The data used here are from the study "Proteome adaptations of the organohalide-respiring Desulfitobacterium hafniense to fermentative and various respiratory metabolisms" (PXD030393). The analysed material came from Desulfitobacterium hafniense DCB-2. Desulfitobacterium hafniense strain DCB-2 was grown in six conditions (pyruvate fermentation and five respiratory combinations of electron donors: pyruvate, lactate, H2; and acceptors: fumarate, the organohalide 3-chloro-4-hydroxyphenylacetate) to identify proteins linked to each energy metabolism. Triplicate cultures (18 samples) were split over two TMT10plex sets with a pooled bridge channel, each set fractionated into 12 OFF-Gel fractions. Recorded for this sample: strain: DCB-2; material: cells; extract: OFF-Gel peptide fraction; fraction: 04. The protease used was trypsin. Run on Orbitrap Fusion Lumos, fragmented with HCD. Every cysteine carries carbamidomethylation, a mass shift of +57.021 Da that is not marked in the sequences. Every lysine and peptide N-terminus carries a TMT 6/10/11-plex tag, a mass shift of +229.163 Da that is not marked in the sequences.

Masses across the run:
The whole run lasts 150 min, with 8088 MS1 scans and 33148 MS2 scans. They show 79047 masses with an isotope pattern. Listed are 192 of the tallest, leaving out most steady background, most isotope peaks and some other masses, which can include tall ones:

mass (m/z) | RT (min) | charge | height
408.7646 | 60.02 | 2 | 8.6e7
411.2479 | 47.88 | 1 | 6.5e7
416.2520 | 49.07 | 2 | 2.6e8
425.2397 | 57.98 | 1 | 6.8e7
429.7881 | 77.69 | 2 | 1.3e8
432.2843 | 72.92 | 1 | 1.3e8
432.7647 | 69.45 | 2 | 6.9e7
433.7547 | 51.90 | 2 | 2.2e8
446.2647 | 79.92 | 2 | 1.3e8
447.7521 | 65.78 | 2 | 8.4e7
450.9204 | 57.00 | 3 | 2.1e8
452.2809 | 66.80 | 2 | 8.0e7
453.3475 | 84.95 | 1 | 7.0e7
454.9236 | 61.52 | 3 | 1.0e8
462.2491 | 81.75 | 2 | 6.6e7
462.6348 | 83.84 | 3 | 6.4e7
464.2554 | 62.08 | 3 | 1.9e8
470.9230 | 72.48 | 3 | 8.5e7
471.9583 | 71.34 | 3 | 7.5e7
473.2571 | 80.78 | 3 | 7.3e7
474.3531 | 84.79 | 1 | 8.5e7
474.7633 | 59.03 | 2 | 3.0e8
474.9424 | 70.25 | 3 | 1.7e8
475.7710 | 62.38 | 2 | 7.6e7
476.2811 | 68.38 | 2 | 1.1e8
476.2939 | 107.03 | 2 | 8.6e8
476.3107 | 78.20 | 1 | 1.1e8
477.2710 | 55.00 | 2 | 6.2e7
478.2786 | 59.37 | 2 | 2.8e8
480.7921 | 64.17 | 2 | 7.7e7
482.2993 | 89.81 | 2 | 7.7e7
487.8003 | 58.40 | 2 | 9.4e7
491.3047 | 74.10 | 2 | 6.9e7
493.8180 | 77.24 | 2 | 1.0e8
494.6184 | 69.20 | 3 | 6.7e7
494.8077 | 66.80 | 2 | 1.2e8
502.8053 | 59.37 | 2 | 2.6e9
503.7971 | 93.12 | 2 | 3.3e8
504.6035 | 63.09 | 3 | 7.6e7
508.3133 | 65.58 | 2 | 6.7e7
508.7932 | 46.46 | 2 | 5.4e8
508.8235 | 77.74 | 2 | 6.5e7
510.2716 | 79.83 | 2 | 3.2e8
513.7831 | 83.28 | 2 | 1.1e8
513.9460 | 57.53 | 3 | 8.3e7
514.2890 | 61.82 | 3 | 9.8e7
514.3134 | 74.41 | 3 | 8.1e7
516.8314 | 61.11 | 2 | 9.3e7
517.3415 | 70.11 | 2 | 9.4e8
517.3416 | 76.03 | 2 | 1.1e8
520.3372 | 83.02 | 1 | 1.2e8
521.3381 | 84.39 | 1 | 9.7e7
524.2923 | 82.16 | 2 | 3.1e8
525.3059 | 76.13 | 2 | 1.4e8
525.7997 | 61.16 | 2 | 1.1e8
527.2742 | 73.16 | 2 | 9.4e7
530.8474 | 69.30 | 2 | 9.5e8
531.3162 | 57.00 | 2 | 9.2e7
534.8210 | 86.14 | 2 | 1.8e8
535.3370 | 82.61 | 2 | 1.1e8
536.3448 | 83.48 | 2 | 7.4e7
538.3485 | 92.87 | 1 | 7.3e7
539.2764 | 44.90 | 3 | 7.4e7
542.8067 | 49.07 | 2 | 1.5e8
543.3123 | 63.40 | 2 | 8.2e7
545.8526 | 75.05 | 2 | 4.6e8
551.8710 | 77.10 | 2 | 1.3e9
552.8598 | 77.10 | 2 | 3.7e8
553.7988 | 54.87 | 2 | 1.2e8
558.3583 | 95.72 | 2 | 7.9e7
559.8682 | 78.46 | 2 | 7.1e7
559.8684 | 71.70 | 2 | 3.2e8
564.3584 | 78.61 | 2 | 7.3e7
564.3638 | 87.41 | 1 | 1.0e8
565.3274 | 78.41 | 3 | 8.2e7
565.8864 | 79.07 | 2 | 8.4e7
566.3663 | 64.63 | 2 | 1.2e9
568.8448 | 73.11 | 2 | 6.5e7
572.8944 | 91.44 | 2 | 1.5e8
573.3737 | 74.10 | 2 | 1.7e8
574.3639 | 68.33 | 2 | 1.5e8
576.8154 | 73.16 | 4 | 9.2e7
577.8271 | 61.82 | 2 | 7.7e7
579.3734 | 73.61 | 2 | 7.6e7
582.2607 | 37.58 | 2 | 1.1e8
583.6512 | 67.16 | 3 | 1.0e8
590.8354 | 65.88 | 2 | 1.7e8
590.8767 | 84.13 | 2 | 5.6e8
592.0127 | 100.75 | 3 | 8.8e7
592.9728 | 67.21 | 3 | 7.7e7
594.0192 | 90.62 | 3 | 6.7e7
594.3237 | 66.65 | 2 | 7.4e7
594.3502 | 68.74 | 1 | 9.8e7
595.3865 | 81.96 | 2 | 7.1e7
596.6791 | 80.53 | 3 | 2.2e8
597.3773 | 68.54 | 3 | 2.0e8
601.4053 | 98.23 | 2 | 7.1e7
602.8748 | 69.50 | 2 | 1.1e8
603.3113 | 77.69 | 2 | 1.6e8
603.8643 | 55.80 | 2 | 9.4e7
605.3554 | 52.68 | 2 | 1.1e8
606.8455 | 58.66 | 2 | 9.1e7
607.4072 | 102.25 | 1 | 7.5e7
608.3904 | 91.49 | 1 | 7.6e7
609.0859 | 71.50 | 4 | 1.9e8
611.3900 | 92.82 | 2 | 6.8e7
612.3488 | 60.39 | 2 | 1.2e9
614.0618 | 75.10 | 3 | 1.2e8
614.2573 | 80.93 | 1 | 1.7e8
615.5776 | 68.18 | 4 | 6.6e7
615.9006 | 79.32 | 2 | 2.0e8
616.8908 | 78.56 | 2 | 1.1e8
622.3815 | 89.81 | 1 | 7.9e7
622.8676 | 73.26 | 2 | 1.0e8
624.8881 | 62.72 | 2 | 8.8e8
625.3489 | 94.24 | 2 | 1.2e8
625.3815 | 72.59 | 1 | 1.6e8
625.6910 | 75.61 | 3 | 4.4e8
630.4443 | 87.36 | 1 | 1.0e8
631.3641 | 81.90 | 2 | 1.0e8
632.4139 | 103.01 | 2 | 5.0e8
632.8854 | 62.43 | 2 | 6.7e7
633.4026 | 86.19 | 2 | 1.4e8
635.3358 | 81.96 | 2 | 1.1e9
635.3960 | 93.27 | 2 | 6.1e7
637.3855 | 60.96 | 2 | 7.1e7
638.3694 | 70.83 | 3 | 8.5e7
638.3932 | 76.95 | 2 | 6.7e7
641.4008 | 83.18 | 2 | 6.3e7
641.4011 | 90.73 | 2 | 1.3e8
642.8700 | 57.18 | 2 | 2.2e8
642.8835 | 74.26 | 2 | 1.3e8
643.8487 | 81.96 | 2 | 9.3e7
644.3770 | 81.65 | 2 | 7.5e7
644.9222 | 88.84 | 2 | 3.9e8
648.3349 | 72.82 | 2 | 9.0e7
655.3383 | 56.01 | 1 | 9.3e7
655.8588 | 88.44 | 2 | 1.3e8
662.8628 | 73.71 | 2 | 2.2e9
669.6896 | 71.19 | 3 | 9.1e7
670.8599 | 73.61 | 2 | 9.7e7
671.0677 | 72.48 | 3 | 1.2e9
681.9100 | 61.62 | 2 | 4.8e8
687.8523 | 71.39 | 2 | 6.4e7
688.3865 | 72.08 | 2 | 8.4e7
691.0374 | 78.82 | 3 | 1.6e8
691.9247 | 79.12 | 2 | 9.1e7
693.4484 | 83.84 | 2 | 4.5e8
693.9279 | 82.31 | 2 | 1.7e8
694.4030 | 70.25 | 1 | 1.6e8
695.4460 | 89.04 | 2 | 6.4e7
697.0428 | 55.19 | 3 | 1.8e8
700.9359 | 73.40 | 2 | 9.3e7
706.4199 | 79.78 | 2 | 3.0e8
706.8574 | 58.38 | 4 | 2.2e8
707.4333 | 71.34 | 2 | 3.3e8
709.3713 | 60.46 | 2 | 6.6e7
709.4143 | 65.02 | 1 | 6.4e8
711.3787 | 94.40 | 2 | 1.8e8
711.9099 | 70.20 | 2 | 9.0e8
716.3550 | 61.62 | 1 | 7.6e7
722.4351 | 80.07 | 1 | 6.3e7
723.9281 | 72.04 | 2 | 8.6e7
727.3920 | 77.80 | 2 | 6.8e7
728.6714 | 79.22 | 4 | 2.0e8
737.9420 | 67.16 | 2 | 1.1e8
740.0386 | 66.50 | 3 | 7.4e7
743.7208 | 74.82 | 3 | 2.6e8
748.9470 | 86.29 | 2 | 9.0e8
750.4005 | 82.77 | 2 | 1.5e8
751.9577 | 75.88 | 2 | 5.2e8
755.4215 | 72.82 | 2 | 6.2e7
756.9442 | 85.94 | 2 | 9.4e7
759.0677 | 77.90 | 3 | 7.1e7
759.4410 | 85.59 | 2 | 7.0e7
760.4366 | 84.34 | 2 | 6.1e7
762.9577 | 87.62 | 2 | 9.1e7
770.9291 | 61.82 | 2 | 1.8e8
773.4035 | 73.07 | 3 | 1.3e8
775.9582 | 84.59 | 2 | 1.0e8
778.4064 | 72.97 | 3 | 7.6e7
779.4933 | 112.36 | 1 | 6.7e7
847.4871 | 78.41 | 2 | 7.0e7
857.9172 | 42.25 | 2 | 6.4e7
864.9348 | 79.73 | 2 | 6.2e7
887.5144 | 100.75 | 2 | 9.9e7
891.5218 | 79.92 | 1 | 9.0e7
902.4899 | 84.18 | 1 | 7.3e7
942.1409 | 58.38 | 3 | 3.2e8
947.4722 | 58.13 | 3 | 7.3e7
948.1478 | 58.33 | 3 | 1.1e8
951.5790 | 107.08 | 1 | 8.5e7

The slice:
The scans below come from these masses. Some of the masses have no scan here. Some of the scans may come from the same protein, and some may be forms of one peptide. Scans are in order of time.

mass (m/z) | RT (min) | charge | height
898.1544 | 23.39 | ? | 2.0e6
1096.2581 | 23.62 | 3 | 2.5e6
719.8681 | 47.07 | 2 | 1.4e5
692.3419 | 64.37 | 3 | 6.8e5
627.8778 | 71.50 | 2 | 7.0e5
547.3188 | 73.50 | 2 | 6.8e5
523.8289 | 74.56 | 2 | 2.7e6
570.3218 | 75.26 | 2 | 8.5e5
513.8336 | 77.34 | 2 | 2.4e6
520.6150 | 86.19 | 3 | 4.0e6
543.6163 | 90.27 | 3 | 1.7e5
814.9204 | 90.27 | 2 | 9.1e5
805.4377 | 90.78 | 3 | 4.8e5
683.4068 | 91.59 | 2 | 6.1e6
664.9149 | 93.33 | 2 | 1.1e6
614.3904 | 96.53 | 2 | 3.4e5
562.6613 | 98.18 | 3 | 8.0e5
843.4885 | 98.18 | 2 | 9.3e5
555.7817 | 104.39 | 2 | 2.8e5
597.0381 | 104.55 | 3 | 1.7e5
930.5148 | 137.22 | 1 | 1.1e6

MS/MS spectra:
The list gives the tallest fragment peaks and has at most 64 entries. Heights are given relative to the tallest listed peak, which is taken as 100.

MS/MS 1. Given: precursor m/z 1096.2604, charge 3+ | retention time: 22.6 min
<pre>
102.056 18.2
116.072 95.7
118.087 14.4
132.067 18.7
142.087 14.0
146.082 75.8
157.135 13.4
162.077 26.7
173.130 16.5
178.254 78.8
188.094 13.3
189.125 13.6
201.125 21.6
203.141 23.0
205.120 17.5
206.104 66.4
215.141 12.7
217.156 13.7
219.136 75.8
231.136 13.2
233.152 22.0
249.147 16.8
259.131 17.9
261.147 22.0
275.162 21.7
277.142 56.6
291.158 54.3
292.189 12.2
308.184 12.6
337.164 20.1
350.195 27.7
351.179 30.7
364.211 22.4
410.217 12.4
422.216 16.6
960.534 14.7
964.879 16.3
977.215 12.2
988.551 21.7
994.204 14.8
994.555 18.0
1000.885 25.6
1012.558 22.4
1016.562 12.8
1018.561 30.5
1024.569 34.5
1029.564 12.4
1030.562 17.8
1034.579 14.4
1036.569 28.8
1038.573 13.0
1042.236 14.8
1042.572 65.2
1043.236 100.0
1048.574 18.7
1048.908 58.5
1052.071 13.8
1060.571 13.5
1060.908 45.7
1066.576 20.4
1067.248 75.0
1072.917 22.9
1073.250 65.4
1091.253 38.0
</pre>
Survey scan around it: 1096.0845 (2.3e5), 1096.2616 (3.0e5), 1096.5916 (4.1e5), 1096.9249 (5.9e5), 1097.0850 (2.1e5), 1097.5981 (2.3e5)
Best match: no peptide assigned

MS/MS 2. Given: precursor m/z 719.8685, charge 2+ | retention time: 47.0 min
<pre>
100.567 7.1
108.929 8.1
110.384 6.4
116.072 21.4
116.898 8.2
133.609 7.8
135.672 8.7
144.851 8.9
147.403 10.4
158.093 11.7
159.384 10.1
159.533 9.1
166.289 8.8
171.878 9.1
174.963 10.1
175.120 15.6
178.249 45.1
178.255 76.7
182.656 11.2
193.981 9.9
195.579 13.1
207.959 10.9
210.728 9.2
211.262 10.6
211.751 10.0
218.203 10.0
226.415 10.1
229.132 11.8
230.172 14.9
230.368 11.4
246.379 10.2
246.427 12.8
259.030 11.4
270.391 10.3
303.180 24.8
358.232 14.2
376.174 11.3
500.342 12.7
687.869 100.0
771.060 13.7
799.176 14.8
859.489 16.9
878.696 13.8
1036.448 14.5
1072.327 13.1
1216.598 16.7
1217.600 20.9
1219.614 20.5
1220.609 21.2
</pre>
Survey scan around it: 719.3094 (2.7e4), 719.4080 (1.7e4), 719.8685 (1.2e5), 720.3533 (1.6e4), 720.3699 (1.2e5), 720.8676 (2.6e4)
Best match: unknown

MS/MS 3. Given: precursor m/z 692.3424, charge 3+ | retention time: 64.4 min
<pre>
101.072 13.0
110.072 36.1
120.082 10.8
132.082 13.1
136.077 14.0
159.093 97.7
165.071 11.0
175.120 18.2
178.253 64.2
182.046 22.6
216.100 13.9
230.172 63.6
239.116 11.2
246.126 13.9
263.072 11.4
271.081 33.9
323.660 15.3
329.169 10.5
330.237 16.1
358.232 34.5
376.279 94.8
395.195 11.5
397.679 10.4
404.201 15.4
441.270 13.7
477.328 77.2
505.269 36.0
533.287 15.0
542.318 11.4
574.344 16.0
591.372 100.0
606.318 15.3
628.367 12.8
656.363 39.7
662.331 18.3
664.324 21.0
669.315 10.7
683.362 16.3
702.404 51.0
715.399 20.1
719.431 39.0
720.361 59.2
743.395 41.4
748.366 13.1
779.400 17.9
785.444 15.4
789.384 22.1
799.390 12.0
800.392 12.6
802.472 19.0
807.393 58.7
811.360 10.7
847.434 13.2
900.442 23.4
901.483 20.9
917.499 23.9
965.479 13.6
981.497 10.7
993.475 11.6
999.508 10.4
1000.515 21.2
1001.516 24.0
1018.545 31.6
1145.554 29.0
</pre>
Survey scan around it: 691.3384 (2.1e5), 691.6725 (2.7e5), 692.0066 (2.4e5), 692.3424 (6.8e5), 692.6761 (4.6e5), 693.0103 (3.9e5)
Best match: GAM(+15.99)TNSWTDM(+15.99)QNTK (99%)
From: Formate dehydrogenase, alpha subunit (Dhaf_4271, B8FUK6)
Ions assigned: imm(Q) 101.072; imm(W) 159.093; int TN 216.100; intact tag 230.172; int DM(+15.99) 263.072; a2+ 330.237; b2+ 358.232; y1+ 376.279; b3-CH4SO+ 441.270; y2+ 477.328; b3+ 505.269; b4-CH4SO+ 542.318; y3-NH3+ 574.344; y3+ 591.372; b4+ 606.318; b5-CH4SO+ 656.363; y4-NH3+ 702.404; y4+ 719.431; b5+ 720.361; b6-CH4SO+ 743.395; a6+ 779.400; b6-H2O+ 789.384; y5-CH4SO+ 802.472; b6+ 807.393; y6-CH4SO+ 917.499; a7+ 965.479; y6+ 981.497; b7+ 993.475; y7-CH4SO+ 1018.545; b9-CH4SO+ 1145.554

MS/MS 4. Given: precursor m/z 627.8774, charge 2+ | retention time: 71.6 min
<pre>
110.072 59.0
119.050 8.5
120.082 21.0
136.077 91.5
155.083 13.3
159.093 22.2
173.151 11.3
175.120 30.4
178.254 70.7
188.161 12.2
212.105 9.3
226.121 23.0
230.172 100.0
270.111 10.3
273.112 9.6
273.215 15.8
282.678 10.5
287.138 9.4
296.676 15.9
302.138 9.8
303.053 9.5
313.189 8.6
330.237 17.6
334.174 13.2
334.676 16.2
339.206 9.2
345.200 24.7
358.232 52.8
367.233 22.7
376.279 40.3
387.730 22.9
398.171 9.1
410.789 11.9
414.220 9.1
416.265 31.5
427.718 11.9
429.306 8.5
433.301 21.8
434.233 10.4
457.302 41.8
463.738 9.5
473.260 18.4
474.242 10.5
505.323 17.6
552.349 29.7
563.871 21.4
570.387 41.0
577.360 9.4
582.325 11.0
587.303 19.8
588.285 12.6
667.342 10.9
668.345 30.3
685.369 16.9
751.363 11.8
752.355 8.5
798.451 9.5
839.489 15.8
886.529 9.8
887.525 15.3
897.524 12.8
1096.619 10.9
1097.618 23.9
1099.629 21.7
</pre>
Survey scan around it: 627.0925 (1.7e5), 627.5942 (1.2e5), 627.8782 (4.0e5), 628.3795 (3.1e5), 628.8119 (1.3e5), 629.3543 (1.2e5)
Best match: QVIPGDQLR (98%)
From: 3-hydroxyacyl-[acyl-carrier-protein] dehydratase FabZ (fabZ, B8FZ01)
Ions assigned: y1+ 175.120; intact tag 230.172; int PGD 270.111; a1+ 330.237; y6-NH3++ 334.676; b1+ 358.232; int PGDQ 398.171; y3+ 416.265; a2+ 429.306; b2+ 457.302; b3+ 570.387; y6-NH3+ 668.345; y6+ 685.369; y7+ 798.451; b6+ 839.489; y8+ 897.524

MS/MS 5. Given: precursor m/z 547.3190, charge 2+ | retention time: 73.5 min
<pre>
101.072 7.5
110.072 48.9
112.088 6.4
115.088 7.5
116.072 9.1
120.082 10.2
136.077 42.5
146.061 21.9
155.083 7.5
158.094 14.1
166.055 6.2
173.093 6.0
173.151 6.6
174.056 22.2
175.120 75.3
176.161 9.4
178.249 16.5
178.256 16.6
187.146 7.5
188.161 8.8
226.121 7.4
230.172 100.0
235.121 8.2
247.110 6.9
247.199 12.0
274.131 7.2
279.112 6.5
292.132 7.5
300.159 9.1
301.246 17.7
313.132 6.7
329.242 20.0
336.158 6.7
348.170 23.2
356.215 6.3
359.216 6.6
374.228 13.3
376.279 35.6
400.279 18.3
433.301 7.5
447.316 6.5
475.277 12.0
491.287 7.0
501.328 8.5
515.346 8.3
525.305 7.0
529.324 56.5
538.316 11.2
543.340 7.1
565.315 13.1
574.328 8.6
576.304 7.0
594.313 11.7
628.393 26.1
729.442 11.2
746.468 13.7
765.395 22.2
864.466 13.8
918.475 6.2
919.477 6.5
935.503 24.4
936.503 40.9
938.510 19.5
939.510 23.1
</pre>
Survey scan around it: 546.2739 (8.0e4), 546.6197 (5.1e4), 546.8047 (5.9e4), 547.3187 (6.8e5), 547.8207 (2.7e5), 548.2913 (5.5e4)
Best match: VAEVTW(+3.99)R (90%)
From: 4Fe-4S ferredoxin-type domain-containing protein (Dhaf_2910, B8FYL0)
Ions assigned: imm(R-NH3) 112.088; y1-NH3+ 158.094; y1+ 175.120; intact tag 230.172; int AEV 300.159; a1+ 301.246; b1+ 329.242; y2-NH3+ 348.170; b2+ 400.279; a3+ 501.328; b3+ 529.324; precursor-H2O++ 538.316; y4+ 565.315; b4+ 628.393; b5+ 729.442; y6+ 765.395

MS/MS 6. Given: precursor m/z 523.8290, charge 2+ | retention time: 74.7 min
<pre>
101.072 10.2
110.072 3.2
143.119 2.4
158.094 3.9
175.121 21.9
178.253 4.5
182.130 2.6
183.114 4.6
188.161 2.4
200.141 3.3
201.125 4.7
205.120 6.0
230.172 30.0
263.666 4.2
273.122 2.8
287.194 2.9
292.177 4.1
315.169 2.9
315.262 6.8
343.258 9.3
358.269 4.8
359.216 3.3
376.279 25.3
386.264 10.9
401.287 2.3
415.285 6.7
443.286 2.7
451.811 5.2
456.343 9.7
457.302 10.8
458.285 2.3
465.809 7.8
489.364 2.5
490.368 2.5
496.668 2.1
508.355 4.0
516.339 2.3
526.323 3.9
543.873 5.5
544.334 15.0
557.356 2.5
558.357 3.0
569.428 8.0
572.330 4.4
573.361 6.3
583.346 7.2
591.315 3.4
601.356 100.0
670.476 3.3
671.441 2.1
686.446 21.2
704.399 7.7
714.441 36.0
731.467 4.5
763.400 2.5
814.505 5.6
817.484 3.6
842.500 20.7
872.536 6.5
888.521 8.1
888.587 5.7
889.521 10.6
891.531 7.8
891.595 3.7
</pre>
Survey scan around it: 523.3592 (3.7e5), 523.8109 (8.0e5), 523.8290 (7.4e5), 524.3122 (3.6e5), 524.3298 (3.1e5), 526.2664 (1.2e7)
Best match: IIITSDR (95%)
From: ATP synthase gamma chain (atpG, B8FZ35)
Ions assigned: y1-NH3+ 158.094; y1+ 175.121; intact tag 230.172; y2-NH3+ 273.122; a1+ 315.262; b1+ 343.258; b2+ 456.343; b3+ 569.428; y5+ 591.315; b4+ 670.476; y6+ 704.399; b6+ 872.536

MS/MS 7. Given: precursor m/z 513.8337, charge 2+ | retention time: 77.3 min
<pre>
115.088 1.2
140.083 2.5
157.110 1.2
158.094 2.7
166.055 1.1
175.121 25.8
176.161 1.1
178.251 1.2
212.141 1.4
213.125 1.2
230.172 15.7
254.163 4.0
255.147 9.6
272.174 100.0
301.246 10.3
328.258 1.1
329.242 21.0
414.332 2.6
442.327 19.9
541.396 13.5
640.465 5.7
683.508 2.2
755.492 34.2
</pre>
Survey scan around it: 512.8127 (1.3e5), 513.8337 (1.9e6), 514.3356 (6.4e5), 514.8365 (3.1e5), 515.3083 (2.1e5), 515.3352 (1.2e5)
Best match: VIVVDPR (98%)
From: Formate dehydrogenase, alpha subunit (Dhaf_4271, B8FUK6)
Ions assigned: y1-H2O+ 157.110; y1-NH3+ 158.094; y1+ 175.121; intact tag 230.172; y2-H2O+ 254.163; y2-NH3+ 255.147; y2+ 272.174; a1+ 301.246; b1+ 329.242; a2+ 414.332; b2+ 442.327; b3+ 541.396; b4+ 640.465; b5+ 755.492

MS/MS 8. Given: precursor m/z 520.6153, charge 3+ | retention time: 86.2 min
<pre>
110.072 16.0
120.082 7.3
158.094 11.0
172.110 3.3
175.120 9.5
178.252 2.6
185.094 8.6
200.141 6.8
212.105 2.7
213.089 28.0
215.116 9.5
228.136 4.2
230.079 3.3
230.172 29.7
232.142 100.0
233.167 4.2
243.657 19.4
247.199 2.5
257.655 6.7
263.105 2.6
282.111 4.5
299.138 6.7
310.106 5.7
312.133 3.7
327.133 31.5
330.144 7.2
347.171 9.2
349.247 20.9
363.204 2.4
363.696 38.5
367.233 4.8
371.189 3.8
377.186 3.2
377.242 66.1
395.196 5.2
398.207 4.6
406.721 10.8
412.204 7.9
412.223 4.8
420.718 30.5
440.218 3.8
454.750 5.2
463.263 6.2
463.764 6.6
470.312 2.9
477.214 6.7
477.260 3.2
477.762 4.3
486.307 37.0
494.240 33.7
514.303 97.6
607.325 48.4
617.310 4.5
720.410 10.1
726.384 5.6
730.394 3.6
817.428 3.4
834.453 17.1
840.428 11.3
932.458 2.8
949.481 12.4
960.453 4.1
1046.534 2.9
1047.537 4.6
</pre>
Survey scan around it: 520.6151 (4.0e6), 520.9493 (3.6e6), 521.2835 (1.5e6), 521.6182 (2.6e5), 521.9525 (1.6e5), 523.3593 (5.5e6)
Best match: FHPDNIIFDGR (99%)
From: Thioredoxin (Dhaf_0807, B8FWY4)
Ions assigned: imm(H) 110.072; imm(F) 120.082; y1-NH3+ 158.094; y1+ 175.120; int PD-CO 185.094; int NI-CO 200.141; int PD 213.089; y2-NH3+ 215.116; int NI 228.136; int DN 230.079; intact tag 230.172; y2+ 232.142; b2++ 257.655; int FD 263.105; int PDN 327.133; y3-NH3+ 330.144; y3+ 347.171; a1+ 349.247; b4++ 363.696; b1+ 377.242; b5-NH3++ 412.204; b5++ 420.718; int PDNI 440.218; y4-NH3+ 477.214; b6++ 477.260; a2+ 486.307; y4+ 494.240; b2+ 514.303; y5+ 607.325; y6+ 720.410; b4+ 726.384; y7-NH3+ 817.428; y7+ 834.453; b5+ 840.428; y8-NH3+ 932.458; y8+ 949.481; y9+ 1046.534

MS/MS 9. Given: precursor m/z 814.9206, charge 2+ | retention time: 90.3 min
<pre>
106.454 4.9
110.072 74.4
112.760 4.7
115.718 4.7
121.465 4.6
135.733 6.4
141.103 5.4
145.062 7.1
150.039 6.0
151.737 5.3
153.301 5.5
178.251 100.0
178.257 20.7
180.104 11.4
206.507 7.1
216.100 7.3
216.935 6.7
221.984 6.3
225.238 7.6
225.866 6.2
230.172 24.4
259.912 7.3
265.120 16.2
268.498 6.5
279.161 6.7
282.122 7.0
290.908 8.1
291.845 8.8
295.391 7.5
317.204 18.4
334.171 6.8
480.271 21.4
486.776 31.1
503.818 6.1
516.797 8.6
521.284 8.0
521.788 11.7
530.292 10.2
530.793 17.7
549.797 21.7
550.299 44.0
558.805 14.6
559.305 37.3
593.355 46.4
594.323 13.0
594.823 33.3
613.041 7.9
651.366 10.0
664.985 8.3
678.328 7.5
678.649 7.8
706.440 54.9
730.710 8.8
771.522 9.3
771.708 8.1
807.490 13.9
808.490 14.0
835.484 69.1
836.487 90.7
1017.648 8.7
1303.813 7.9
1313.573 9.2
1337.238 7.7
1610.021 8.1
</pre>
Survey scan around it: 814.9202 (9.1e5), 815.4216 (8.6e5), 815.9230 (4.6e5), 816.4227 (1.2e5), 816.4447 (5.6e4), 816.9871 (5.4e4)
Best match: SYLLEHSGALM(+15.99)Y (99%)
From: Glycosyl transferase group 1 (Dhaf_4495, B8FWJ8)
Ions assigned: imm(H) 110.072; int SGA 216.100; intact tag 230.172; y2-CH4SO+ 265.120; int HSG 282.122; b1+ 317.204; b2+ 480.271; b6++ 486.776; b7-H2O++ 521.284; b7++ 530.292; b8-H2O++ 549.797; b8++ 558.805; b3+ 593.355; b9++ 594.323; b4+ 706.440; a5+ 807.490; a5+ isotope 808.490; b5+ 835.484

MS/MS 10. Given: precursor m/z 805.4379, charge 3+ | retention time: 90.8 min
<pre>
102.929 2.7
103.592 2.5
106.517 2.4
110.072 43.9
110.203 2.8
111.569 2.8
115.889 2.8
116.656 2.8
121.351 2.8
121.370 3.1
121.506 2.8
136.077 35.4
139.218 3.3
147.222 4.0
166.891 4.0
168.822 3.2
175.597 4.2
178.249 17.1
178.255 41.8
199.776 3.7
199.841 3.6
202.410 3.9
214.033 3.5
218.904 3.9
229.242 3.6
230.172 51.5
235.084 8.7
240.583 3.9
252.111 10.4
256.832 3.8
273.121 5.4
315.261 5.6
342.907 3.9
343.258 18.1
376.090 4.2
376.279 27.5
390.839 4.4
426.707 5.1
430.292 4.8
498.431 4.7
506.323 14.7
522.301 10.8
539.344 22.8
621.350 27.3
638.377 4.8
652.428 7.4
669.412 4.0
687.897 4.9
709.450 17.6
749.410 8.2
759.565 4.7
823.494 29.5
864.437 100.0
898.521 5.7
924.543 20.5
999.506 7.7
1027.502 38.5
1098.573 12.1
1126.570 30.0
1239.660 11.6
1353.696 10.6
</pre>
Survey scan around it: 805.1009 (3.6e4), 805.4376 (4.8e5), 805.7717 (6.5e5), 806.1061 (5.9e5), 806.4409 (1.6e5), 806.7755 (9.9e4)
Best match: LYDQDYVLNHTNGLYK (99%)
From: Formate dehydrogenase, alpha subunit (Dhaf_4271, B8FUK6)
Ions assigned: imm(H) 110.072; imm(Y) 136.077; intact tag 230.172; int NH 252.111; int TNG 273.121; a1+ 315.261; b1+ 343.258; y1+ 376.279; b2+ 506.323; y7-H2O++ 522.301; y2+ 539.344; b3+ 621.350; y3+ 652.428; y4+ 709.450; b4+ 749.410; y5+ 823.494; b5+ 864.437; y6+ 924.543; a6+ 999.506; b6+ 1027.502; a7+ 1098.573; b7+ 1126.570; b8+ 1239.660; b9+ 1353.696

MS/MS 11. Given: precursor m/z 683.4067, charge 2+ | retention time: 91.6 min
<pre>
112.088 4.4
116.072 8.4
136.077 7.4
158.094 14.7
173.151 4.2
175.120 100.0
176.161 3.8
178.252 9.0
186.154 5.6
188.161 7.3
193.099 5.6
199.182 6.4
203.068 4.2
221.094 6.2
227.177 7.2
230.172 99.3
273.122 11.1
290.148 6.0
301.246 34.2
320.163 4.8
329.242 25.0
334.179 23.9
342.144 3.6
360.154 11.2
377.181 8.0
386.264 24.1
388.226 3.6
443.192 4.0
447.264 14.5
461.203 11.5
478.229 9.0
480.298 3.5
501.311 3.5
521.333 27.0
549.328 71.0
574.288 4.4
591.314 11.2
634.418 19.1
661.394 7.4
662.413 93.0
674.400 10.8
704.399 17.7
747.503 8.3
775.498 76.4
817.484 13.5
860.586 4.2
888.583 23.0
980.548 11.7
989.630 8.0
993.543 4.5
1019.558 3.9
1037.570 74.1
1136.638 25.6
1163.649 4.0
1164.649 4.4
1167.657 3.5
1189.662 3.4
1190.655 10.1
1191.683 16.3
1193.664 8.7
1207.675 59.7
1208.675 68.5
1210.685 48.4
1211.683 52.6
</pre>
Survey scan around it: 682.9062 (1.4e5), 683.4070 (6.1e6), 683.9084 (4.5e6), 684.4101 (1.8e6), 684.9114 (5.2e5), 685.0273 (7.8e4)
Compared with scan 6, this peptide measures about 319.16 Da heavier. Recurring here: scan 6's y1+, y5+ and y6+. Moved by the same mass: scan 6's b1+ to 662.413 (b4+ here), b2+ to 775.498 (b5+ here), b3+ to 888.583 (b6+ here), b4+ to 989.630 (b7+ here), b6+ to 1191.683 (b9+ here).
Best match: VGYIIITSDR (99%)
From: ATP synthase gamma chain (atpG, B8FZ35)
Ions assigned: imm(R-NH3) 112.088; imm(Y) 136.077; y1-NH3+ 158.094; y1+ 175.120; int GY-CO 193.099; int II-CO 199.182; int SD 203.068; int GY 221.094; int II 227.177; intact tag 230.172; y2-NH3+ 273.122; y2+ 290.148; a1+ 301.246; b1+ 329.242; int GYI 334.179; y3-NH3+ 360.154; y3+ 377.181; b2+ 386.264; int GYII 447.264; y4-NH3+ 461.203; y4+ 478.229; a3+ 521.333; b3+ 549.328; y5-NH3+ 574.288; y5+ 591.314; a4+ 634.418; b4+ 662.413; precursor-H2O++ 674.400; y6+ 704.399; a5+ 747.503; b5+ 775.498; y7+ 817.484; a6+ 860.586; b6+ 888.583; y8+ 980.548; b7+ 989.630; y9-H2O+ 1019.558; y9+ 1037.570; b9+ 1191.683

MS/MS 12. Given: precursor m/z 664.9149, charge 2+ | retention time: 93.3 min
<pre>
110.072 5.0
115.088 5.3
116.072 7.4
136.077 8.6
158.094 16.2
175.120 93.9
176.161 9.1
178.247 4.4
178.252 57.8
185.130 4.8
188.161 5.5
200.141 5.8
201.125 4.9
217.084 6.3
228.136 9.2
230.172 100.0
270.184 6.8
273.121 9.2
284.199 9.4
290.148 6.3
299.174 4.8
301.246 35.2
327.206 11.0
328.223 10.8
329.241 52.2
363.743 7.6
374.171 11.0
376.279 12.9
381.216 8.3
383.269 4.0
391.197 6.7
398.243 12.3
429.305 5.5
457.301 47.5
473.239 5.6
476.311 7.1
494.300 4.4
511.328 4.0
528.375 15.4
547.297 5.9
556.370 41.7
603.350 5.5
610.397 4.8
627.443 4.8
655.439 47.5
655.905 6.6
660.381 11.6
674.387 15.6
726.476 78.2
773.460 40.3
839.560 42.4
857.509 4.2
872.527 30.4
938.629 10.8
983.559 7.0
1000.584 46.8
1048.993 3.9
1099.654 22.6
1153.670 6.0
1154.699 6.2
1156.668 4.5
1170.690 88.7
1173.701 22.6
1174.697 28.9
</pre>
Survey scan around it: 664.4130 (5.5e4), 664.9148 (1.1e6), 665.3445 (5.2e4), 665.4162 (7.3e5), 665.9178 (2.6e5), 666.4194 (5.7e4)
Best match: VQVVALVTDR (99%)
From: Formate dehydrogenase, alpha subunit (Dhaf_4271, B8FUK6)
Ions assigned: y1-NH3+ 158.094; y1+ 175.120; int AL 185.130; int QV-CO 200.141; int VT 201.125; int TD 217.084; int QV 228.136; intact tag 230.172; int VVA 270.184; y2-NH3+ 273.121; int VAL 284.199; y2+ 290.148; a1+ 301.246; int QVV 327.206; b1+ 329.241; y3-NH3+ 374.171; int VVAL 383.269; y3+ 391.197; int QVVA 398.243; a2+ 429.305; b2+ 457.301; y4-NH3+ 473.239; a3+ 528.375; b3+ 556.370; y5+ 603.350; a4+ 627.443; b4+ 655.439; precursor-H2O++ 655.905; y6+ 674.387; b5+ 726.476; y7+ 773.460; b6+ 839.560; y8+ 872.527; b7+ 938.629; y9-NH3+ 983.559; y9+ 1000.584; b9+ 1154.699

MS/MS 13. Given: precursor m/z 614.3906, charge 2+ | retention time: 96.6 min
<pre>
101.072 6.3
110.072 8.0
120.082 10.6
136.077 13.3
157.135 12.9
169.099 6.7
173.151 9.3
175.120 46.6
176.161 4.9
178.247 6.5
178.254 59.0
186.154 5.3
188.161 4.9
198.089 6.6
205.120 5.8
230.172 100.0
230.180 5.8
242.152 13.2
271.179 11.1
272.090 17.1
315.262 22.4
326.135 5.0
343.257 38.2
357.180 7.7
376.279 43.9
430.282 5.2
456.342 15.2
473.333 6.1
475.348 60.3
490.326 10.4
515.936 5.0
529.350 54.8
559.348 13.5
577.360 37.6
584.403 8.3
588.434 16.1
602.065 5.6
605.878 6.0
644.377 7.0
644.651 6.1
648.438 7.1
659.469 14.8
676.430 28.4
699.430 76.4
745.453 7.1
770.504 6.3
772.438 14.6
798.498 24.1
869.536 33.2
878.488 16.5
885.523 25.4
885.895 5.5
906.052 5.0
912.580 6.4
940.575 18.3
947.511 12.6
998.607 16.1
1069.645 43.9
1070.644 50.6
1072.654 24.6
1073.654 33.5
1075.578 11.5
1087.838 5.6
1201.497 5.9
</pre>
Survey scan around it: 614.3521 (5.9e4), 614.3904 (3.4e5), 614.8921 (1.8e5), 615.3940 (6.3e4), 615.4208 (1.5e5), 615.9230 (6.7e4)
Best match: LLQDVAAIR (99%)
From: Glutamate mutase epsilon subunit (glmE, Q24SG9)
Ions assigned: imm(Q) 101.072; y1+ 175.120; intact tag 230.172; int VAA 242.152; y2-NH3+ 271.179; a1+ 315.262; b1+ 343.257; int LQD 357.180; y4+ 430.282; b2+ 456.342; y5+ 529.350; b3+ 584.403; precursor-NH3++ 605.878; y6+ 644.377; b4+ 699.430; a5+ 770.504; y7+ 772.438; b5+ 798.498; b6+ 869.536; y8+ 885.523; a7+ 912.580; b7+ 940.575

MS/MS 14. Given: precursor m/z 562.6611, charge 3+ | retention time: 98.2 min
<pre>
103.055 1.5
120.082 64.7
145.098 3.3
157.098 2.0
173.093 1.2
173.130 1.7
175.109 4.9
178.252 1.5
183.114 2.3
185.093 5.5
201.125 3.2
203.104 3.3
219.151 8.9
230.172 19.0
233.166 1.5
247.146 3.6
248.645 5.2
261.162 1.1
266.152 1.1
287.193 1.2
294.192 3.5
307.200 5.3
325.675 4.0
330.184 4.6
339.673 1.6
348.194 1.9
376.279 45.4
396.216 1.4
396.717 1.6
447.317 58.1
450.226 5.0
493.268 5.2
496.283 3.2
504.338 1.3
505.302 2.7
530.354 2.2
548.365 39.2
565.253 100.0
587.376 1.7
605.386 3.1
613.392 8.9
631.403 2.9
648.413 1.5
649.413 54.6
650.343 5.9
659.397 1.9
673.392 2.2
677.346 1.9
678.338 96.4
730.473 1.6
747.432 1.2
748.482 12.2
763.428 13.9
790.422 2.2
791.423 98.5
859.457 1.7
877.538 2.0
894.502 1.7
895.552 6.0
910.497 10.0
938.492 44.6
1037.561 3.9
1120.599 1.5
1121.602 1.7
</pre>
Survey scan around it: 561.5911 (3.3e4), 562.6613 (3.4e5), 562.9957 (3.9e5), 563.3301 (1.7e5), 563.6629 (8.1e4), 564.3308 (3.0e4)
Best match: GM(+31.99)DIIFVTTAK (90%)
From: Large ribosomal subunit protein uL5 (rplE, B8G1X8)
Ions assigned: imm(F) 120.082; int TA-CO 145.098; int TA 173.093; int VT-CO 173.130; int TT-CO 175.109; int VT-H2O 183.114; int TT-H2O 185.093; int VT 201.125; int TT 203.104; int FV-CO 219.151; intact tag 230.172; int IF-CO 233.166; int FV 247.146; int IF 261.162; b1+ 287.193; int FVT-H2O 330.184; int FVT 348.194; y1+ 376.279; y2+ 447.317; b2+ 450.226; y3-H2O+ 530.354; y3+ 548.365; b3+ 565.253; y4-H2O+ 631.403; y4+ 649.413; a4+ 650.343; b4+ 678.338; y5-H2O+ 730.473; y5+ 748.482; a5+ 763.428; b5+ 791.423; y6-H2O+ 877.538; y6+ 895.552; a6+ 910.497; b6+ 938.492; b7+ 1037.561; b8-H2O+ 1120.599; b8-H2O+ isotope 1121.602

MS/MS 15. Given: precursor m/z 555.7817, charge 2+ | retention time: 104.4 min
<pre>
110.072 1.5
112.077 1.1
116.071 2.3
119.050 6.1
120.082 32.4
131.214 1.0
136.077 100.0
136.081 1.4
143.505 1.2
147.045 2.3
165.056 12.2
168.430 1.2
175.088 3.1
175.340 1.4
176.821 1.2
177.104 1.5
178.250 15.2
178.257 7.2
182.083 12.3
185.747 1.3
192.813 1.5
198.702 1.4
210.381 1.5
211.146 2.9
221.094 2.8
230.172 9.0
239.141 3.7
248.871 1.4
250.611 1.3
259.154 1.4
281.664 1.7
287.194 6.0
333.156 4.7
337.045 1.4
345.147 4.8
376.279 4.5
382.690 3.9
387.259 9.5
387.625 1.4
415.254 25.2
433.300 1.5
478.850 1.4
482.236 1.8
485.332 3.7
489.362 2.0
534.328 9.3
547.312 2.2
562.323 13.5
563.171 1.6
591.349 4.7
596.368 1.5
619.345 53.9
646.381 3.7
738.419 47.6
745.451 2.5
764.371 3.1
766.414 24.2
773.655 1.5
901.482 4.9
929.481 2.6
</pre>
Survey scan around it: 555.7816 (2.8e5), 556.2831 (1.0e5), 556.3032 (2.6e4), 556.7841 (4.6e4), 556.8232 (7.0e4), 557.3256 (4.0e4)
Best match: GQFGFYY (98%)
From: Thioredoxin domain protein (Dhaf_0850, B8FX27)
Ions assigned: imm(F) 120.082; imm(Y) 136.077; y1+ 182.083; intact tag 230.172; b1+ 287.194; int QFG 333.156; y2+ 345.147; a2+ 387.259; b2+ 415.254; a3+ 534.328; b3+ 562.323; a4+ 591.349; b4+ 619.345; a5+ 738.419; b5+ 766.414; a6+ 901.482; b6+ 929.481

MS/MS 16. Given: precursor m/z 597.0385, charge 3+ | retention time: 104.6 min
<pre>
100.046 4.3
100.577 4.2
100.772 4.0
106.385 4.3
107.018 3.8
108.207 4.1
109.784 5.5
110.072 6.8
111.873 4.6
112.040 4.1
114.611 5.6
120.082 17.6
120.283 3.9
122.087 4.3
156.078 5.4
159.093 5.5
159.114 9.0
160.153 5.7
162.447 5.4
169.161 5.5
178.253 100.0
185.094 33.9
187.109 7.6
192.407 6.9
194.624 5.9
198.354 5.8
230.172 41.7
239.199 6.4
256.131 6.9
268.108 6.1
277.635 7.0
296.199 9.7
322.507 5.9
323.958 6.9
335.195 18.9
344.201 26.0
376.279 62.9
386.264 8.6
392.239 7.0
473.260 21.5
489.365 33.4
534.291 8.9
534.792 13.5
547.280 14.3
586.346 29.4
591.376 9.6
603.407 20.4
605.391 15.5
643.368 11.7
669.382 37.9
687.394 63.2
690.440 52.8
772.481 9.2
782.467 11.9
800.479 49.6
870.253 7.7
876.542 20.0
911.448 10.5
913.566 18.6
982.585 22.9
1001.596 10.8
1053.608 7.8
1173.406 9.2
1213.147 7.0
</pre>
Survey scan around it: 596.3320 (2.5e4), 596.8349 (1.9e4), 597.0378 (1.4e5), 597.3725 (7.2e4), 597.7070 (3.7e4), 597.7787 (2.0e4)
Best match: DQITILSVSNLK (99%)
From: Glycosyl transferase group 1 (Dhaf_4495, B8FWJ8)
Ions assigned: int SV-CO 159.114; int SV 187.109; intact tag 230.172; y1+ 376.279; b2+ 473.260; y2+ 489.365; b3+ 586.346; y3+ 603.407; b4-H2O+ 669.382; b4+ 687.394; y4+ 690.440; y5-NH3+ 772.481; b5-H2O+ 782.467; b5+ 800.479; y6+ 876.542; b6+ 913.566; b7-H2O+ 982.585

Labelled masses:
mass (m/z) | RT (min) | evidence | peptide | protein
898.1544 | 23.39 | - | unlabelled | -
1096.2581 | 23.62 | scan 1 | unlabelled | -
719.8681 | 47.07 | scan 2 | unlabelled | -
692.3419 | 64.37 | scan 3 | GAM(+15.99)TNSWTDM(+15.99)QNTK | Formate dehydrogenase, alpha subunit (B8FUK6)
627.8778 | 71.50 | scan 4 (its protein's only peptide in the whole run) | QVIPGDQLR | fabZ (rests on one peptide)
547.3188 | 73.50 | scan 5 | VAEVTW(+3.99)R | 4Fe-4S ferredoxin-type domain-containing protein (B8FYL0)
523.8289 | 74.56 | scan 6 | IIITSDR | atpG
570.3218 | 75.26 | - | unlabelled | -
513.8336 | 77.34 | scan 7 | VIVVDPR | Formate dehydrogenase, alpha subunit (B8FUK6)
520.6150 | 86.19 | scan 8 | FHPDNIIFDGR | Thioredoxin (B8FWY4)
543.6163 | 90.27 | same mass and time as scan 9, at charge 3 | SYLLEHSGALM(+15.99)Y | Glycosyl transferase group 1 (B8FWJ8)
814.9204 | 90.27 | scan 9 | SYLLEHSGALM(+15.99)Y | Glycosyl transferase group 1 (B8FWJ8)
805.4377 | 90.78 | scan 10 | LYDQDYVLNHTNGLYK | Formate dehydrogenase, alpha subunit (B8FUK6)
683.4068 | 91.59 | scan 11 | VGYIIITSDR | atpG
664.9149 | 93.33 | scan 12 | VQVVALVTDR | Formate dehydrogenase, alpha subunit (B8FUK6)
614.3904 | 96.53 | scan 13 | LLQDVAAIR | glmE
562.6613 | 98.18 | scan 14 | GM(+31.99)DIIFVTTAK | rplE
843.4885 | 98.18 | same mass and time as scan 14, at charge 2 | GM(+31.99)DIIFVTTAK | rplE
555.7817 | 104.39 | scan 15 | GQFGFYY | Thioredoxin domain protein (B8FX27)
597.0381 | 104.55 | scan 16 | DQITILSVSNLK | Glycosyl transferase group 1 (B8FWJ8)
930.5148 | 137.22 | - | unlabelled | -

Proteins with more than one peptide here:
- Scans 3, 7, 10 and 12: 4 peptides of Formate dehydrogenase, alpha subunit (Dhaf_4271, B8FUK6). These scans cover residues 206-219, 249-255, 290-305 and 949-958 of its 1016 residues.
- Scans 6 and 11: 2 peptides of ATP synthase gamma chain (atpG, B8FZ35). These scans cover residues 76-85 of its 281 residues.
- Scans 9 and 16: 2 peptides of Glycosyl transferase group 1 (Dhaf_4495, B8FWJ8). These scans cover residues 84-95 and 214-225 of its 394 residues.